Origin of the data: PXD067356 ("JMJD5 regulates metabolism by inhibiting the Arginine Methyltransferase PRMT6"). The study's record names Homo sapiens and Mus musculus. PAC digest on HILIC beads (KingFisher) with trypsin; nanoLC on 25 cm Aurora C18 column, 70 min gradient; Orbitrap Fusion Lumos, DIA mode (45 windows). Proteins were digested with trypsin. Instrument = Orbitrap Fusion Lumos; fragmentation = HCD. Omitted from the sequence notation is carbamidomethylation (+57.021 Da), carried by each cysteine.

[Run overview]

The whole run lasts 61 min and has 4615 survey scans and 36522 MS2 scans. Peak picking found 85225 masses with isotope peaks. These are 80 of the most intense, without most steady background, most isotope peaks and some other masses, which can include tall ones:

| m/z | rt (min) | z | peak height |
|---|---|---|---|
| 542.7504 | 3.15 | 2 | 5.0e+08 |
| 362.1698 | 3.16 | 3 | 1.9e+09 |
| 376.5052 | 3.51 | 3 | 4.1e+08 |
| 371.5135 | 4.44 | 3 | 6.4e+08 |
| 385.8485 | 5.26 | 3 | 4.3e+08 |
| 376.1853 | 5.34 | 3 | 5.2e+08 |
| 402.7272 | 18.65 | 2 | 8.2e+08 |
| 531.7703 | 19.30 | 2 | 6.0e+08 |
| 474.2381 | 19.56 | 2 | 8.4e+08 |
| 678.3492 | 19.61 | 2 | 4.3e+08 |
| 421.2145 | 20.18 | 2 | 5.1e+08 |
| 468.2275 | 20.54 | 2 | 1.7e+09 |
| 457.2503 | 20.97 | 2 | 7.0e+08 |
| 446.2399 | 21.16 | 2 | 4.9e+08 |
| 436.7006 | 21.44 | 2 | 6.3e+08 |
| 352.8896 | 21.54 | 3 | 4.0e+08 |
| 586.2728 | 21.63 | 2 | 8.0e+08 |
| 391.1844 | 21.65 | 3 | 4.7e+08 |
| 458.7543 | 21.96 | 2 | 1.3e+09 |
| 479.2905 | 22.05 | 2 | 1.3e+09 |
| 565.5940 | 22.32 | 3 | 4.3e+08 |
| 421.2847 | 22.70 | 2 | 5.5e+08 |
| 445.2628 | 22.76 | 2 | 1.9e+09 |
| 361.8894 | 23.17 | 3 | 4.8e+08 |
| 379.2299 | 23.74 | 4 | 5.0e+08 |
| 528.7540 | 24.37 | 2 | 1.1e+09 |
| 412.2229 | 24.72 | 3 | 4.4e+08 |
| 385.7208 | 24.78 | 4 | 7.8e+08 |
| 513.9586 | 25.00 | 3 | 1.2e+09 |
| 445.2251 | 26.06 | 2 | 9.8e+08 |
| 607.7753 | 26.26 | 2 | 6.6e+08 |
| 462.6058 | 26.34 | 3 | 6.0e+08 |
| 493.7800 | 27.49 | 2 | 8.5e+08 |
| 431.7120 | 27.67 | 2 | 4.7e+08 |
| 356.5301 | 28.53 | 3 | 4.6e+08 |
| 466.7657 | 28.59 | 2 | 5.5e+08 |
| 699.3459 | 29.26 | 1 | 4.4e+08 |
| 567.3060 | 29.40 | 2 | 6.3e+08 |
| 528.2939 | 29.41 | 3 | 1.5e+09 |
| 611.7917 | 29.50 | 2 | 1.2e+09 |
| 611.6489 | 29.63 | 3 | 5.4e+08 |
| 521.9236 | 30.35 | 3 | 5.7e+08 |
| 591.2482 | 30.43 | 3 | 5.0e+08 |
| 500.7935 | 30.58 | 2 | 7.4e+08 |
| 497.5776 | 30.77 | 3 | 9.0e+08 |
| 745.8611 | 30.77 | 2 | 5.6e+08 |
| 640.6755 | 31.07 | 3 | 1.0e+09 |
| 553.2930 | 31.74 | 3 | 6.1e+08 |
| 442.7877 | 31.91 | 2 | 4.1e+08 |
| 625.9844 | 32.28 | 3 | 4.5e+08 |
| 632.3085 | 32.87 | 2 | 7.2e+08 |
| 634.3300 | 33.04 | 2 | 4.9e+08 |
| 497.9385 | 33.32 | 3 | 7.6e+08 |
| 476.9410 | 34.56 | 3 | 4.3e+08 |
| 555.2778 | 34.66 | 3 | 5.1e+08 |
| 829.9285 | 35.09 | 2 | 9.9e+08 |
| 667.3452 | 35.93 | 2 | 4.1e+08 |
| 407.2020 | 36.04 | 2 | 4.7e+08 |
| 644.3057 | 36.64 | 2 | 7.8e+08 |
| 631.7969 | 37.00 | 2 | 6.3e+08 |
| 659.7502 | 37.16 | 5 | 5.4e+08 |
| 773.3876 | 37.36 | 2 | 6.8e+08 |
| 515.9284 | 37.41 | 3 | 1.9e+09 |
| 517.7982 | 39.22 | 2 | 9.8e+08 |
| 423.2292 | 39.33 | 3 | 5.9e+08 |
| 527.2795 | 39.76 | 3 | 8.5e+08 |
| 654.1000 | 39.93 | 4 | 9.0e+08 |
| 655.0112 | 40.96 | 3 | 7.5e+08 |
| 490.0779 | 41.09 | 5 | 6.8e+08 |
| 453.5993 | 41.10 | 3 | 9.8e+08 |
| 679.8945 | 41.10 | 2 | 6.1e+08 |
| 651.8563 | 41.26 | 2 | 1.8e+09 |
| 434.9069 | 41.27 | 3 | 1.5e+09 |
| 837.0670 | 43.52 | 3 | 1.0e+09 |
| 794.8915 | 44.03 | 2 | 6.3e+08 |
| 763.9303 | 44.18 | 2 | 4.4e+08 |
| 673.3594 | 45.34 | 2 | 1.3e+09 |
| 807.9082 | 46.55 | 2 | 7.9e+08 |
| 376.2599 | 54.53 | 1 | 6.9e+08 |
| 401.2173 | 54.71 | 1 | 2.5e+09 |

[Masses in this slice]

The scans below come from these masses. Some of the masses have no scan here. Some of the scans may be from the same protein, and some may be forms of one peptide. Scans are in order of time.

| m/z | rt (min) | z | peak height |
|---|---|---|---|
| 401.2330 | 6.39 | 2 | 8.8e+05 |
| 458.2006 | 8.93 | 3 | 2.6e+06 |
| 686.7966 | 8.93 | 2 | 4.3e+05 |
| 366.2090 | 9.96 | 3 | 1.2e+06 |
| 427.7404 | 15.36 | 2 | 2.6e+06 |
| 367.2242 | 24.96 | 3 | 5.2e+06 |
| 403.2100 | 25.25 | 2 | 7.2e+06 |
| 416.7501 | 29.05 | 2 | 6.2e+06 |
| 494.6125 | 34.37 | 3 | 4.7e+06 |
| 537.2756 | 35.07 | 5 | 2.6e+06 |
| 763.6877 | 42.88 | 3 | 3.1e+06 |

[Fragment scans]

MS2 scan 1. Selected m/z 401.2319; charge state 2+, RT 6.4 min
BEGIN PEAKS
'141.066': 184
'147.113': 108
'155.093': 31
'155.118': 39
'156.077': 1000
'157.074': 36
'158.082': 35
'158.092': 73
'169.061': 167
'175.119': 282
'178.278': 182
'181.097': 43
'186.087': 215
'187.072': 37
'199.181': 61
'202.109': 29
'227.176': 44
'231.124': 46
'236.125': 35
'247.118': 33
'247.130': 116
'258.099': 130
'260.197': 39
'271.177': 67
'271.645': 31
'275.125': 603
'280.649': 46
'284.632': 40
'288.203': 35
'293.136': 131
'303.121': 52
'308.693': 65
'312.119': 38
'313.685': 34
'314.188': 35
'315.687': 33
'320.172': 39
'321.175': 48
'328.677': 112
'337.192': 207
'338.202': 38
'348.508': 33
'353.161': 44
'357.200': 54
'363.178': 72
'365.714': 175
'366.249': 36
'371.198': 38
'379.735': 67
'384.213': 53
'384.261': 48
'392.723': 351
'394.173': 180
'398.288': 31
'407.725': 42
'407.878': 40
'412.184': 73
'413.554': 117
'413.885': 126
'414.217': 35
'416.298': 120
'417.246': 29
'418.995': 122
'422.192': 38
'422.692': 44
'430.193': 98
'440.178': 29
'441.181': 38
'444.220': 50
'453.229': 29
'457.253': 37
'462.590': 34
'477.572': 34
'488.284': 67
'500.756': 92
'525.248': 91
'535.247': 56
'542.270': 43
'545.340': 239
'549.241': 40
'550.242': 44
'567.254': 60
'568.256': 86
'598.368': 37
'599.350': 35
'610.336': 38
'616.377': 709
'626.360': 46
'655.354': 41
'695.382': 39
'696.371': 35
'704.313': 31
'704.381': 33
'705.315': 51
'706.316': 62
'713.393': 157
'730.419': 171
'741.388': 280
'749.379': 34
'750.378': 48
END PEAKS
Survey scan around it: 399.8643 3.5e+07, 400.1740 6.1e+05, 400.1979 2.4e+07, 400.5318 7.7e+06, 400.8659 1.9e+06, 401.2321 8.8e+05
Ion assignments:
y1 +K	147.113
y2 +L	260.197
y3 +R	416.298
y4 +E	545.340
y5 +A	616.377
y5^2	308.693
y6 +N	730.419
y6^2	365.714
b2 +AN	186.087
b5 +AER	542.270
b6 +L	655.354
y3-H2O	398.288
y5-H2O	598.368
y5-NH3	599.350
y6-NH3	713.393
y6-NH3^2	357.200
b2-NH3	169.061
a2	158.092
p-NH3^2	392.723
Putative peptide: ANAERLK
P(correct): 99%
Alternatives: none
Source protein: Kinetochore protein Spc25 (SPC25, Q9HBM1) (or a close relative)

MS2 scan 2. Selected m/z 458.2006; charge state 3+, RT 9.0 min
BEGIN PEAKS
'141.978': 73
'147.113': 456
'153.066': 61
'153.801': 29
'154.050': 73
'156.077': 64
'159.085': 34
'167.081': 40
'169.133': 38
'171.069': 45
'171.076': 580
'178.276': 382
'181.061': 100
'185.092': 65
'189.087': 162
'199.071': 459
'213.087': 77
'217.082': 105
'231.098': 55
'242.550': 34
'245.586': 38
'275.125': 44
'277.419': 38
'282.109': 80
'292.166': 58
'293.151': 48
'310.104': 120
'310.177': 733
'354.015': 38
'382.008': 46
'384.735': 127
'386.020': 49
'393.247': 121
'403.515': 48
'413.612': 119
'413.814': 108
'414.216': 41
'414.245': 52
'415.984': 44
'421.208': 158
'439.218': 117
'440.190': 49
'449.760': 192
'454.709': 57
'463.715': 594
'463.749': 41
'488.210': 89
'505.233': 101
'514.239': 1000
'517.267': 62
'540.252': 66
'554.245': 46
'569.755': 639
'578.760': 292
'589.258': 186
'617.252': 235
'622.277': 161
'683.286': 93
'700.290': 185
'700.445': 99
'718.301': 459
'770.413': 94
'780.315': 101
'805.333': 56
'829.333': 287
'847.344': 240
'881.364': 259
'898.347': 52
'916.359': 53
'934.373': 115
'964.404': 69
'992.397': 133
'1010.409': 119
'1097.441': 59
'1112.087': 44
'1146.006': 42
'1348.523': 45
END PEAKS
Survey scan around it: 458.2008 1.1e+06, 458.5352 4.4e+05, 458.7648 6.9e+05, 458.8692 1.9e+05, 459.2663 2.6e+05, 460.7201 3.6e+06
Ion assignments:
y1 +K	147.113
y2 +Y	310.177
y3 +E	439.218
y4 +D	554.245
y5 +E	683.286
y7^2 +SR	463.715
y8^2 +T	514.239
y9^2 +E	578.760
y10^2 +S	622.277
b2 +ES	217.082
b8	934.373
y2-H2O	292.166
y2-NH3	293.151
y3-H2O	421.208
y7-H2O^2	454.709
y8-H2O^2	505.233
y9-H2O^2	569.755
b2-H2O	199.071
b8-H2O	916.359
a2	189.087
int ET-H2O	213.087
int ET	231.098
int SRED	488.210
Putative peptide: ESETSREDEYK
P(correct): 99%
Alternatives: none
Source protein: Protein phosphatase 1 regulatory subunit 12A (PPP1R12A, O14974)

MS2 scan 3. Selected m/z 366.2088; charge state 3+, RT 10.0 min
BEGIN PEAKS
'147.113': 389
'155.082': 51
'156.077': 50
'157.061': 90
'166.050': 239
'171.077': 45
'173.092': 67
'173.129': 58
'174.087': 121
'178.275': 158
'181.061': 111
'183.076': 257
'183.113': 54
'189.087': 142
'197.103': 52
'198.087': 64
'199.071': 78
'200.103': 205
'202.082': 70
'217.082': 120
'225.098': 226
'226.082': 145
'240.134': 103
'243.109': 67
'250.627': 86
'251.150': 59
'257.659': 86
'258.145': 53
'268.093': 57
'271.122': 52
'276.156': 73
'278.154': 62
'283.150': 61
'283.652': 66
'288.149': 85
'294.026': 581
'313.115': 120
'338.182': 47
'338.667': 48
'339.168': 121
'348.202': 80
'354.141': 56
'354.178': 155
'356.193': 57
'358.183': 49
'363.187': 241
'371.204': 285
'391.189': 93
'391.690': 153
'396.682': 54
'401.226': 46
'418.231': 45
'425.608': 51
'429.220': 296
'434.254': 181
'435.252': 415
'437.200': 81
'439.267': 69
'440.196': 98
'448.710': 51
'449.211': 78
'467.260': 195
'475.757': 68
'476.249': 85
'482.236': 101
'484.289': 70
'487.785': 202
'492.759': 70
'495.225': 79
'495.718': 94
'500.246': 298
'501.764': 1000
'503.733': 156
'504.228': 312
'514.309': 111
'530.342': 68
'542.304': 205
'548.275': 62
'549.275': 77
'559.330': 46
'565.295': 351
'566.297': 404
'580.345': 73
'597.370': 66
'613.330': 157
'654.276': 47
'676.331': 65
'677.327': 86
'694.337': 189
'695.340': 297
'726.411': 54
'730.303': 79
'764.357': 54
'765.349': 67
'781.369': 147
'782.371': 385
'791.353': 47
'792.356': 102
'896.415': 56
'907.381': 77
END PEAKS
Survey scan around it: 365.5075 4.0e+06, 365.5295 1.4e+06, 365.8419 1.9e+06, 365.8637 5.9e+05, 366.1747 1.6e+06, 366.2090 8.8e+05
Ion assignments:
y1 +K	147.113
y2 +E	276.156
y3 +S	363.187
y4 +H	500.246
y4^2	250.627
y5 +L	613.330
y6 +L	726.411
b3 +KQN	371.204
b4 +L	484.289
b5 +L	597.370
b8^2 +HSE	475.757
y2-H2O	258.145
y3-H2O^2	173.092
y4-H2O	482.236
y8-NH3^2	476.249
b2-NH3	240.134
b3-NH3	354.178
b4-NH3	467.260
b5-NH3	580.345
Putative peptide: KQNLLHSEK
P(correct): 99%
Alternatives: none
Source protein: Protein phosphatase 1 regulatory subunit 12A (PPP1R12A, O14974)
Apparently also in the isolation window: AQNSEMRMK/3 at m/z 365.51, with b2 200.103, y2 278.154, y3 434.254, y4 565.295, y5 694.337, y6 781.369

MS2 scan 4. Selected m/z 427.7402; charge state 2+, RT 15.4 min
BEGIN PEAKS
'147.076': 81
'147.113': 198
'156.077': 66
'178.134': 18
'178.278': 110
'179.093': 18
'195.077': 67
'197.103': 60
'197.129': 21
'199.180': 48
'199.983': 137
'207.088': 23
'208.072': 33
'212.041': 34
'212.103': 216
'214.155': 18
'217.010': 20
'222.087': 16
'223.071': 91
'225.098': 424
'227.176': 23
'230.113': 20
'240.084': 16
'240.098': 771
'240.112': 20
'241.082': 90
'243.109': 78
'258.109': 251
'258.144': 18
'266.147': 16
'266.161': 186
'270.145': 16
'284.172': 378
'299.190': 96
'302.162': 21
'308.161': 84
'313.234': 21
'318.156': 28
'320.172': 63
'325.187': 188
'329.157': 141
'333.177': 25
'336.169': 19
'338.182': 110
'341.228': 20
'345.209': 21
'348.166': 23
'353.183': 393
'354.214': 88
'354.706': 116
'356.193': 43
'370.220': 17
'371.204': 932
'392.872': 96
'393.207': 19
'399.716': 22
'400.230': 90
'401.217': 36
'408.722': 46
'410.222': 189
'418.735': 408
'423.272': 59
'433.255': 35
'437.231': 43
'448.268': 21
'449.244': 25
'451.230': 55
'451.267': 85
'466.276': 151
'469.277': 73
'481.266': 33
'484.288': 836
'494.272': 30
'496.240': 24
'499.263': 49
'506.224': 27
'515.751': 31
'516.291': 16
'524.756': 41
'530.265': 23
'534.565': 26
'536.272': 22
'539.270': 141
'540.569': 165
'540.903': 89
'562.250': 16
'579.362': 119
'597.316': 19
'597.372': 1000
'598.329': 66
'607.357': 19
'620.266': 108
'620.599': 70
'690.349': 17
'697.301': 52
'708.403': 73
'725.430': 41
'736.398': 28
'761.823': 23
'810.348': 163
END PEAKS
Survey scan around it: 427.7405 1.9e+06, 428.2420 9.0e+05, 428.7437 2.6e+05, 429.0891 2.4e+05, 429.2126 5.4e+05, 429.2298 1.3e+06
Ion assignments:
y1 +K	147.113
y2 +H	284.172
y3 +S	371.204
y4 +L	484.288
y5 +L	597.372
y5^2	299.190
y6 +Q	725.430
b2 +EQ	258.109
y2-H2O	266.161
y4-H2O	466.276
y5-H2O	579.362
y6-NH3	708.403
y6-H2O^2	354.214
y6-NH3^2	354.706
b2-H2O	240.098
b2-NH3	241.082
b3-H2O	353.183
a2	230.113
p-H2O^2	418.735
int SH-CO	197.103
int LL-CO	199.180
int SH-H2O	207.088
int SH	225.098
int LL	227.176
int LSH-H2O	320.172
int LSH	338.182
int LLSH	451.267
Putative peptide: EQLLSHK
P(correct): 99%
Alternatives: none
Source protein: E3 ubiquitin-protein ligase listerin (LTN1, O94822)

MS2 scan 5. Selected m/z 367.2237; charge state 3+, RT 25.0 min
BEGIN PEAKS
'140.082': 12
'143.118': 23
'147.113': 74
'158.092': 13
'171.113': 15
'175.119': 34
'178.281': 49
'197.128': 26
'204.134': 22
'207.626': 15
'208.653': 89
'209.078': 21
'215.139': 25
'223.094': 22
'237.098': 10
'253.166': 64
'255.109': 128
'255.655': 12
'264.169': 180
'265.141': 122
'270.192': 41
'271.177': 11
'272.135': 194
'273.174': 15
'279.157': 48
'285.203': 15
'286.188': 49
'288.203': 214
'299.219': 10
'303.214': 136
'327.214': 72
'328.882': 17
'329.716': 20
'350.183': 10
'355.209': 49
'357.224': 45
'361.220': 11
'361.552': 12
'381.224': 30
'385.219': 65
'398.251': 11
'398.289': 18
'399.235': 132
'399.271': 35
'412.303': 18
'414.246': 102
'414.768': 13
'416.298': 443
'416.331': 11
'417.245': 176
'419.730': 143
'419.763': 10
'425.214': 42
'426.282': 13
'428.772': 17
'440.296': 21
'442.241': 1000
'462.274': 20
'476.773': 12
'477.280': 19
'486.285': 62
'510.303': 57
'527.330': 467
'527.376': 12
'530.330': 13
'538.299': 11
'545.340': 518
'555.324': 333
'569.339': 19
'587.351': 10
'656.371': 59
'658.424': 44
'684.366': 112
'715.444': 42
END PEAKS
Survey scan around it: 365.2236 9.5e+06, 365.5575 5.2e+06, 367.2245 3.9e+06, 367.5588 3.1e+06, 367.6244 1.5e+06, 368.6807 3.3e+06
Ion assignments:
y1 +K	147.113
y2 +R	303.214
y3 +I	416.298
y3^2	208.653
y4 +E	545.340
y4^2	273.174
y5 +L	658.424
y5^2	329.716
y6 +G	715.444
y7^2 +L	414.768
y8^3 +R	328.882
b2 +DR	272.135
b3 +L	385.219
b4 +G	442.241
b5 +L	555.324
b6 +E	684.366
b8^2 +IR	477.280
y2-H2O	285.203
y2-NH3	286.188
y3-H2O	398.289
y3-NH3	399.271
y4-H2O	527.330
y4-H2O^2	264.169
b2-NH3	255.109
b4-NH3	425.214
b5-NH3	538.299
a3	357.224
a4	414.246
a6	656.371
p-H2O^3	361.220
p-NH3^3	361.552
int LG-CO	143.118
int LG	171.113
int RL	270.192
int RLG	327.214
int EIR-H2O	381.224
int EIR	399.235
int RLGL	440.296
Putative peptide: DRLGLEIRK
P(correct): 99%
Alternatives: none
Source protein: Kinetochore protein Spc25 (SPC25, Q9HBM1)

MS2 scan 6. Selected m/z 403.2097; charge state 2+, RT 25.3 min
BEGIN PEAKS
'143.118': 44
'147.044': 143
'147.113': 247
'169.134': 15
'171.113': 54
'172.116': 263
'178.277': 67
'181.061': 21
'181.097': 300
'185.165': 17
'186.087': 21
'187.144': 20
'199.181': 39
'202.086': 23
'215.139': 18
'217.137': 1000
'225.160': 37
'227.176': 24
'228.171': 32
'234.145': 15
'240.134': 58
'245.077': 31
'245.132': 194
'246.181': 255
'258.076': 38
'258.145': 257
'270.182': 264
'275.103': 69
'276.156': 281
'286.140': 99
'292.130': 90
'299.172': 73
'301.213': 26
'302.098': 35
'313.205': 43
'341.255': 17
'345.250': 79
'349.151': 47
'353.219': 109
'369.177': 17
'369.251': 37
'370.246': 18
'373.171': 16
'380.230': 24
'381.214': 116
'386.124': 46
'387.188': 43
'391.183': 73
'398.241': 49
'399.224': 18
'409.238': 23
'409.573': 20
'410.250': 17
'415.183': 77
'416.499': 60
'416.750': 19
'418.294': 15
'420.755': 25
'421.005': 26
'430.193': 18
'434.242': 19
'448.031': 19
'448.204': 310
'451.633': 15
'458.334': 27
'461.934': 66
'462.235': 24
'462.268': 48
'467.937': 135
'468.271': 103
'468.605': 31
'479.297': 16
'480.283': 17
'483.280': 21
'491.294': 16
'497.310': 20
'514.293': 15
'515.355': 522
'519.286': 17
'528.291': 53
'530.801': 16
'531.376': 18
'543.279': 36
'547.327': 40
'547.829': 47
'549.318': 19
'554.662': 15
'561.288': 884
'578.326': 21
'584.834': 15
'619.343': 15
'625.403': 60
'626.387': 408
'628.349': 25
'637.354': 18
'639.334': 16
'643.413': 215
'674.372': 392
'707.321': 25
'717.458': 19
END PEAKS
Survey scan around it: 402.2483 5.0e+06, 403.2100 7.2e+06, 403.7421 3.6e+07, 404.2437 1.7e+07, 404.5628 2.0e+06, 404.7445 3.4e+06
Ion assignments:
y1 +K	147.113
y2 +E	276.156
y3 +D	391.183
y4 +G	448.204
y5 +L	561.288
y6 +L	674.372
b2 +ML	245.132
y2-H2O	258.145
y3-H2O	373.171
y4-H2O	430.193
y5-H2O	543.279
a2	217.137
int LG-CO	143.118
int LG	171.113
int LL-CO	199.181
int LL	227.176
int DE	245.077
int LGD	286.140
int GDE	302.098
int LLGD	399.224
int LGDE	415.183
Putative peptide: MLLGDEK
P(correct): 99%
Alternatives: none
Source protein: E3 ubiquitin-protein ligase listerin (LTN1, O94822)
Apparently also in the isolation window: YQGLVVK/2 at m/z 403.74, with y2 246.181, b2 292.130, y3 345.250, b3 349.151, y4 458.334, b4 462.235, y5 515.355, y6 643.413

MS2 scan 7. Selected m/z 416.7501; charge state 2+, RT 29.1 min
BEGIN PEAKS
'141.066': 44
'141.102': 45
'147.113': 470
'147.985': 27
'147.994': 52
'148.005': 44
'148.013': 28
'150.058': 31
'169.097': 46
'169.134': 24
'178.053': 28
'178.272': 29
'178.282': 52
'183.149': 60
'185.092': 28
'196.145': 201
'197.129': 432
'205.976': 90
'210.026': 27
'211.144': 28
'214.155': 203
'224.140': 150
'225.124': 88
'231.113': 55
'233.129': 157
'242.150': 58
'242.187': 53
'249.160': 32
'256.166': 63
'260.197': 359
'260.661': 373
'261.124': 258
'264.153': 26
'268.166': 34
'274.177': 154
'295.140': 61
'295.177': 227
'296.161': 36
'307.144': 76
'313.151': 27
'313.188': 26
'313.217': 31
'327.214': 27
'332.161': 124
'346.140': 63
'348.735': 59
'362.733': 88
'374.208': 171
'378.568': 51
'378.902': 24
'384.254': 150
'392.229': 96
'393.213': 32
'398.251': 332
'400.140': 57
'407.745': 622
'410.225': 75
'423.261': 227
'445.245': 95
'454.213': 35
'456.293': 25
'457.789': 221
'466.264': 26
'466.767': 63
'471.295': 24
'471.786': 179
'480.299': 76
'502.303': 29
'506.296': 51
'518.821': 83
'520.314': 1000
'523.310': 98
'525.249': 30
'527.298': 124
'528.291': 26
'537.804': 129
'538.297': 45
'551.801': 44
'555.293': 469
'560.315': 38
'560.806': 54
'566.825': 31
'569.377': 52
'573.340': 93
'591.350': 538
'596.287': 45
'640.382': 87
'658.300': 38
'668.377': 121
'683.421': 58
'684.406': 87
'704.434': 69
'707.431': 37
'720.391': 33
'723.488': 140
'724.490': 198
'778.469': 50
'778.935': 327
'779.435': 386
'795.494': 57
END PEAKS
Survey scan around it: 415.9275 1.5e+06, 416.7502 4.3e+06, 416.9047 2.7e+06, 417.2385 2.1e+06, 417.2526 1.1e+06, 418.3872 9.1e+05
Ion assignments:
y1 +K	147.113
y2 +L	260.197
y3 +Y	423.261
y4 +P	520.314
y4^2	260.661
y5 +A	591.350
y6 +L	704.434
b2 +QL	242.150
b3 +A	313.188
y2-H2O	242.187
y4-H2O	502.303
b2-H2O	224.140
b2-NH3	225.124
b3-H2O	295.177
b3-NH3	296.161
b4-H2O	392.229
b4-NH3	393.213
b5-H2O	555.293
b6-H2O	668.377
a2	214.155
p-H2O^2	407.745
int AP-CO	141.102
int AP	169.097
int PY-CO	233.129
int PY	261.124
int APY	332.161
int PYL	374.208
int LAPY	445.245
Putative peptide: QLAPYLK
P(correct): 99%
Alternatives: none
Source protein: E3 ubiquitin-protein ligase listerin (LTN1, O94822)

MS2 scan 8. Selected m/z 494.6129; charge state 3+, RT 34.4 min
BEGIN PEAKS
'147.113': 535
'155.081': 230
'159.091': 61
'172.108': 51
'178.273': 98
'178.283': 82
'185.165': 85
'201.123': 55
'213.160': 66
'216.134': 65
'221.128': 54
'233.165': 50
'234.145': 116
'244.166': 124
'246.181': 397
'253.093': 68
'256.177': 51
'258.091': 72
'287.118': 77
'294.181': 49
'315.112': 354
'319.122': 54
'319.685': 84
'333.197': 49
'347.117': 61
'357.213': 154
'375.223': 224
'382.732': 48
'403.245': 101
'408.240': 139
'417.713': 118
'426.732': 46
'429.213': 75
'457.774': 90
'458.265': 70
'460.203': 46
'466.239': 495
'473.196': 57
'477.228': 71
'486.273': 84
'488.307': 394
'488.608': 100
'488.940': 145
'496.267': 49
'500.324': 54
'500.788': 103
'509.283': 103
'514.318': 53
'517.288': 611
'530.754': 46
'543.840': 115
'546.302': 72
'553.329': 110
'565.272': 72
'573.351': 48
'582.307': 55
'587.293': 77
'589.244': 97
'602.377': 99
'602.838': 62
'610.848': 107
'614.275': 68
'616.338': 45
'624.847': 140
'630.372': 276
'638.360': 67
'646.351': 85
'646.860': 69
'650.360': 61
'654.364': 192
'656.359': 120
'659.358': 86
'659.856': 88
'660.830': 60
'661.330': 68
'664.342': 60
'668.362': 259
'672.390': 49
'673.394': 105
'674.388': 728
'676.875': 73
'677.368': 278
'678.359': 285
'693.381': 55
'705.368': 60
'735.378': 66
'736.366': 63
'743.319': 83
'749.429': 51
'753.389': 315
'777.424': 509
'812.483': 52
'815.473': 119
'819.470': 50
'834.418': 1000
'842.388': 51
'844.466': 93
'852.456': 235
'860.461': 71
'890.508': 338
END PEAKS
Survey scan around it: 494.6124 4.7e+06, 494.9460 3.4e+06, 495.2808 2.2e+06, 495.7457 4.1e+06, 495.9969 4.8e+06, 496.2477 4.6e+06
Ion assignments:
y1 +K	147.113
y2 +S	234.145
y5 +RFT	638.360
y5^2	319.685
y6 +D	753.389
y7 +V	852.456
y7^2	426.732
b2 +RV	256.177
b3 +F	403.245
b4 +N	517.288
b5 +I	630.372
b7 +VD	844.466
b8^2 +R	500.788
b10^2 +FT	624.847
b11^2 +S	668.362
y2-H2O	216.134
y6-H2O	735.378
y6-NH3	736.366
y11-H2O^2	654.364
b10-NH3^2	616.338
b11-H2O^2	659.358
a5	602.377
p-H2O^3	488.608
p-NH3^3	488.940
b11-H2O^2 13C	659.856
Putative peptide: RVFNIVDRFTSK
P(correct): 99%
Alternatives: none
Source protein: E3 ubiquitin-protein ligase listerin (LTN1, O94822)

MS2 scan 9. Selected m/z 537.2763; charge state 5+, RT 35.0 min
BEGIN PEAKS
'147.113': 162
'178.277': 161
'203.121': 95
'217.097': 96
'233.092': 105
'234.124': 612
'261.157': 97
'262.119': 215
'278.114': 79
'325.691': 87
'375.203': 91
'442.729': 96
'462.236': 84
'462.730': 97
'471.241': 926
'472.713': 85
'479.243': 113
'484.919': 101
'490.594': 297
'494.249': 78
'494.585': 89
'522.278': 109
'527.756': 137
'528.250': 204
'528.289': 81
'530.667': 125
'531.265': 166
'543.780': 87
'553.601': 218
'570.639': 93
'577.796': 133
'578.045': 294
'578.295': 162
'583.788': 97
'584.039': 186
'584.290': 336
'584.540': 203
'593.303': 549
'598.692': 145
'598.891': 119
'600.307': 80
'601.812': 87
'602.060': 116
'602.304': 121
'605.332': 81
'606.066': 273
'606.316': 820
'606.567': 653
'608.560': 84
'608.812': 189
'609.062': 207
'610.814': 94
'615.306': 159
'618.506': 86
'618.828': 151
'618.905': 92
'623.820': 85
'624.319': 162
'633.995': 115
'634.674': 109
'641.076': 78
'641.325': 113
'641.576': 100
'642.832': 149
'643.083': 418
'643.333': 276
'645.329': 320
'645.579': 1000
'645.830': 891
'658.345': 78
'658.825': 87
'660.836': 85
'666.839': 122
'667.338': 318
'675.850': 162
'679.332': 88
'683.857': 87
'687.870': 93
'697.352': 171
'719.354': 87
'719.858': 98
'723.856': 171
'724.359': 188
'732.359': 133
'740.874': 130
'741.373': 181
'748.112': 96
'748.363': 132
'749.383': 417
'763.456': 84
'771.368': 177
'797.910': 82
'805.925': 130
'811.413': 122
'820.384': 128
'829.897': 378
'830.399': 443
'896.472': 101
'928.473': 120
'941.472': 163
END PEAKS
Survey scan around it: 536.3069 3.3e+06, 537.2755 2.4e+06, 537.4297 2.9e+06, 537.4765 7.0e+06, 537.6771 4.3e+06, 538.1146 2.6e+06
Ion assignments:
y1 +K	147.113
y2 +N	261.157
y6	771.368
y7^2 +I	442.729
y8 +G	941.472
y8^2	471.241
y10^2 +LM	593.303
y11^2 +F	666.839
y12^2 +N	723.856
y14^2 +PD	829.897
y14^3	553.601
y16^3 +IK	633.995
b2 +NF	262.119
b3 +I	375.203
b7	896.472
b10^2 +KPD	618.828
b11^2 +N	675.850
b12^2 +F	749.383
b13^2 +L	805.925
b15^3 +MG	600.307
y8-NH3^2	462.730
y9-NH3^2	528.250
b4-H2O	494.249
b11-NH3^2	667.338
b12-NH3^2	740.874
a2	234.124
int IHRD	522.278
y12^2 13C	724.359
b12-NH3^2 13C	741.373
y14^2 13C	830.399
Putative peptide: NFIHRDIKPDNFLMGIGRHCNK
P(correct): 99%
Alternatives: none
Source protein: Casein kinase I isoform alpha (CSNK1A1, P48729)

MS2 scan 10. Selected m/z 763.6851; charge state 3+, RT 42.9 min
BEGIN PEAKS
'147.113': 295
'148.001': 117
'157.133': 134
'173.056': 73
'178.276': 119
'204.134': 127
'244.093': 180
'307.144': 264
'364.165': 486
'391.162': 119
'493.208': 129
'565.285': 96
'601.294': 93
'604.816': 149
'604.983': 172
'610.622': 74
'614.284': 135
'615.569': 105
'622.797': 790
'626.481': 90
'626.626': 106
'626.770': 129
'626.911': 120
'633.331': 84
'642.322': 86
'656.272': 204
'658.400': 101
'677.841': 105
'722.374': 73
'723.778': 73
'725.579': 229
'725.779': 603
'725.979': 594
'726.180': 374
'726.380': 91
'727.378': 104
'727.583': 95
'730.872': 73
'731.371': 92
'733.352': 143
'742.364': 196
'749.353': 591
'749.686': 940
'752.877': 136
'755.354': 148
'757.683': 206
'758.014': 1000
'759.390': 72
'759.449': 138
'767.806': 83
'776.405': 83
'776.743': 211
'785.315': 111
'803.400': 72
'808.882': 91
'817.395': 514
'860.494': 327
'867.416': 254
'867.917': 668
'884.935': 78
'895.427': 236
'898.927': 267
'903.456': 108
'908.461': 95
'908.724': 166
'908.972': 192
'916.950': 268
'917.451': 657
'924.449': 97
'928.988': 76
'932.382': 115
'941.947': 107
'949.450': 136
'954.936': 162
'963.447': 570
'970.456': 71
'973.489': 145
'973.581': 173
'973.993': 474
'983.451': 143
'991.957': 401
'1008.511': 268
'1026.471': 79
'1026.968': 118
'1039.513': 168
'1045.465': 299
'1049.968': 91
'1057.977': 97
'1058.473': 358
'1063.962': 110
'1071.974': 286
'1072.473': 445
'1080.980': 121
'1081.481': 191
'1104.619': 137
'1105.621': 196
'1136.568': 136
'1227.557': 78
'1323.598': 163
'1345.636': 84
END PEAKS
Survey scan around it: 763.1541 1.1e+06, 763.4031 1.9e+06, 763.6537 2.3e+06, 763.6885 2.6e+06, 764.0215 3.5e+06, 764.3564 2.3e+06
Ion assignments: none made
Putative peptide: no peptide assigned
Part of the spectrum fits: RIGYLAASQSFHEGTDVIMLTTNQIRK/4 at m/z 763.15, with y1 147.113, y5 658.400, y6 759.449, y7 860.494, y8 973.581, y9 1104.619

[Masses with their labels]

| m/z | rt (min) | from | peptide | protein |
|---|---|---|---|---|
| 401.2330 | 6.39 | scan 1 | ANAERLK | SPC25 (or a close relative) |
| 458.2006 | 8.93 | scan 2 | ESETSREDEYK | PPP1R12A |
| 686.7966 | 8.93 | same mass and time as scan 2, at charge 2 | ESETSREDEYK | PPP1R12A |
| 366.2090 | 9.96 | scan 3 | KQNLLHSEK | PPP1R12A |
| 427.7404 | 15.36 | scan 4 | EQLLSHK | LTN1 |
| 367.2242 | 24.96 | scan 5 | DRLGLEIRK | SPC25 |
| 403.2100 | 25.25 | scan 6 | MLLGDEK | LTN1 |
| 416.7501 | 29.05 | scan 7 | QLAPYLK | LTN1 |
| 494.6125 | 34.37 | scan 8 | RVFNIVDRFTSK | LTN1 |
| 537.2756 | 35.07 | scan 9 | NFIHRDIKPDNFLMGIGRHCNK | CSNK1A1 |
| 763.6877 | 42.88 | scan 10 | unlabelled | - |

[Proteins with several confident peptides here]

- Scans 1 and 5: 2 peptides of Kinetochore protein Spc25 (SPC25, Q9HBM1). These scans cover residues 123-129 and 140-148 of its 224 residues. 1 of the peptides could also come from a close relative.
- Scans 2 and 3: 2 peptides of Protein phosphatase 1 regulatory subunit 12A (PPP1R12A, O14974). These scans cover residues 286-294 and 745-755 of its 1030 residues.
- Scans 4, 6, 7 and 8: 4 peptides of E3 ubiquitin-protein ligase listerin (LTN1, O94822). These scans cover residues 139-145, 632-638, 1356-1362 and 1589-1600 of its 1766 residues.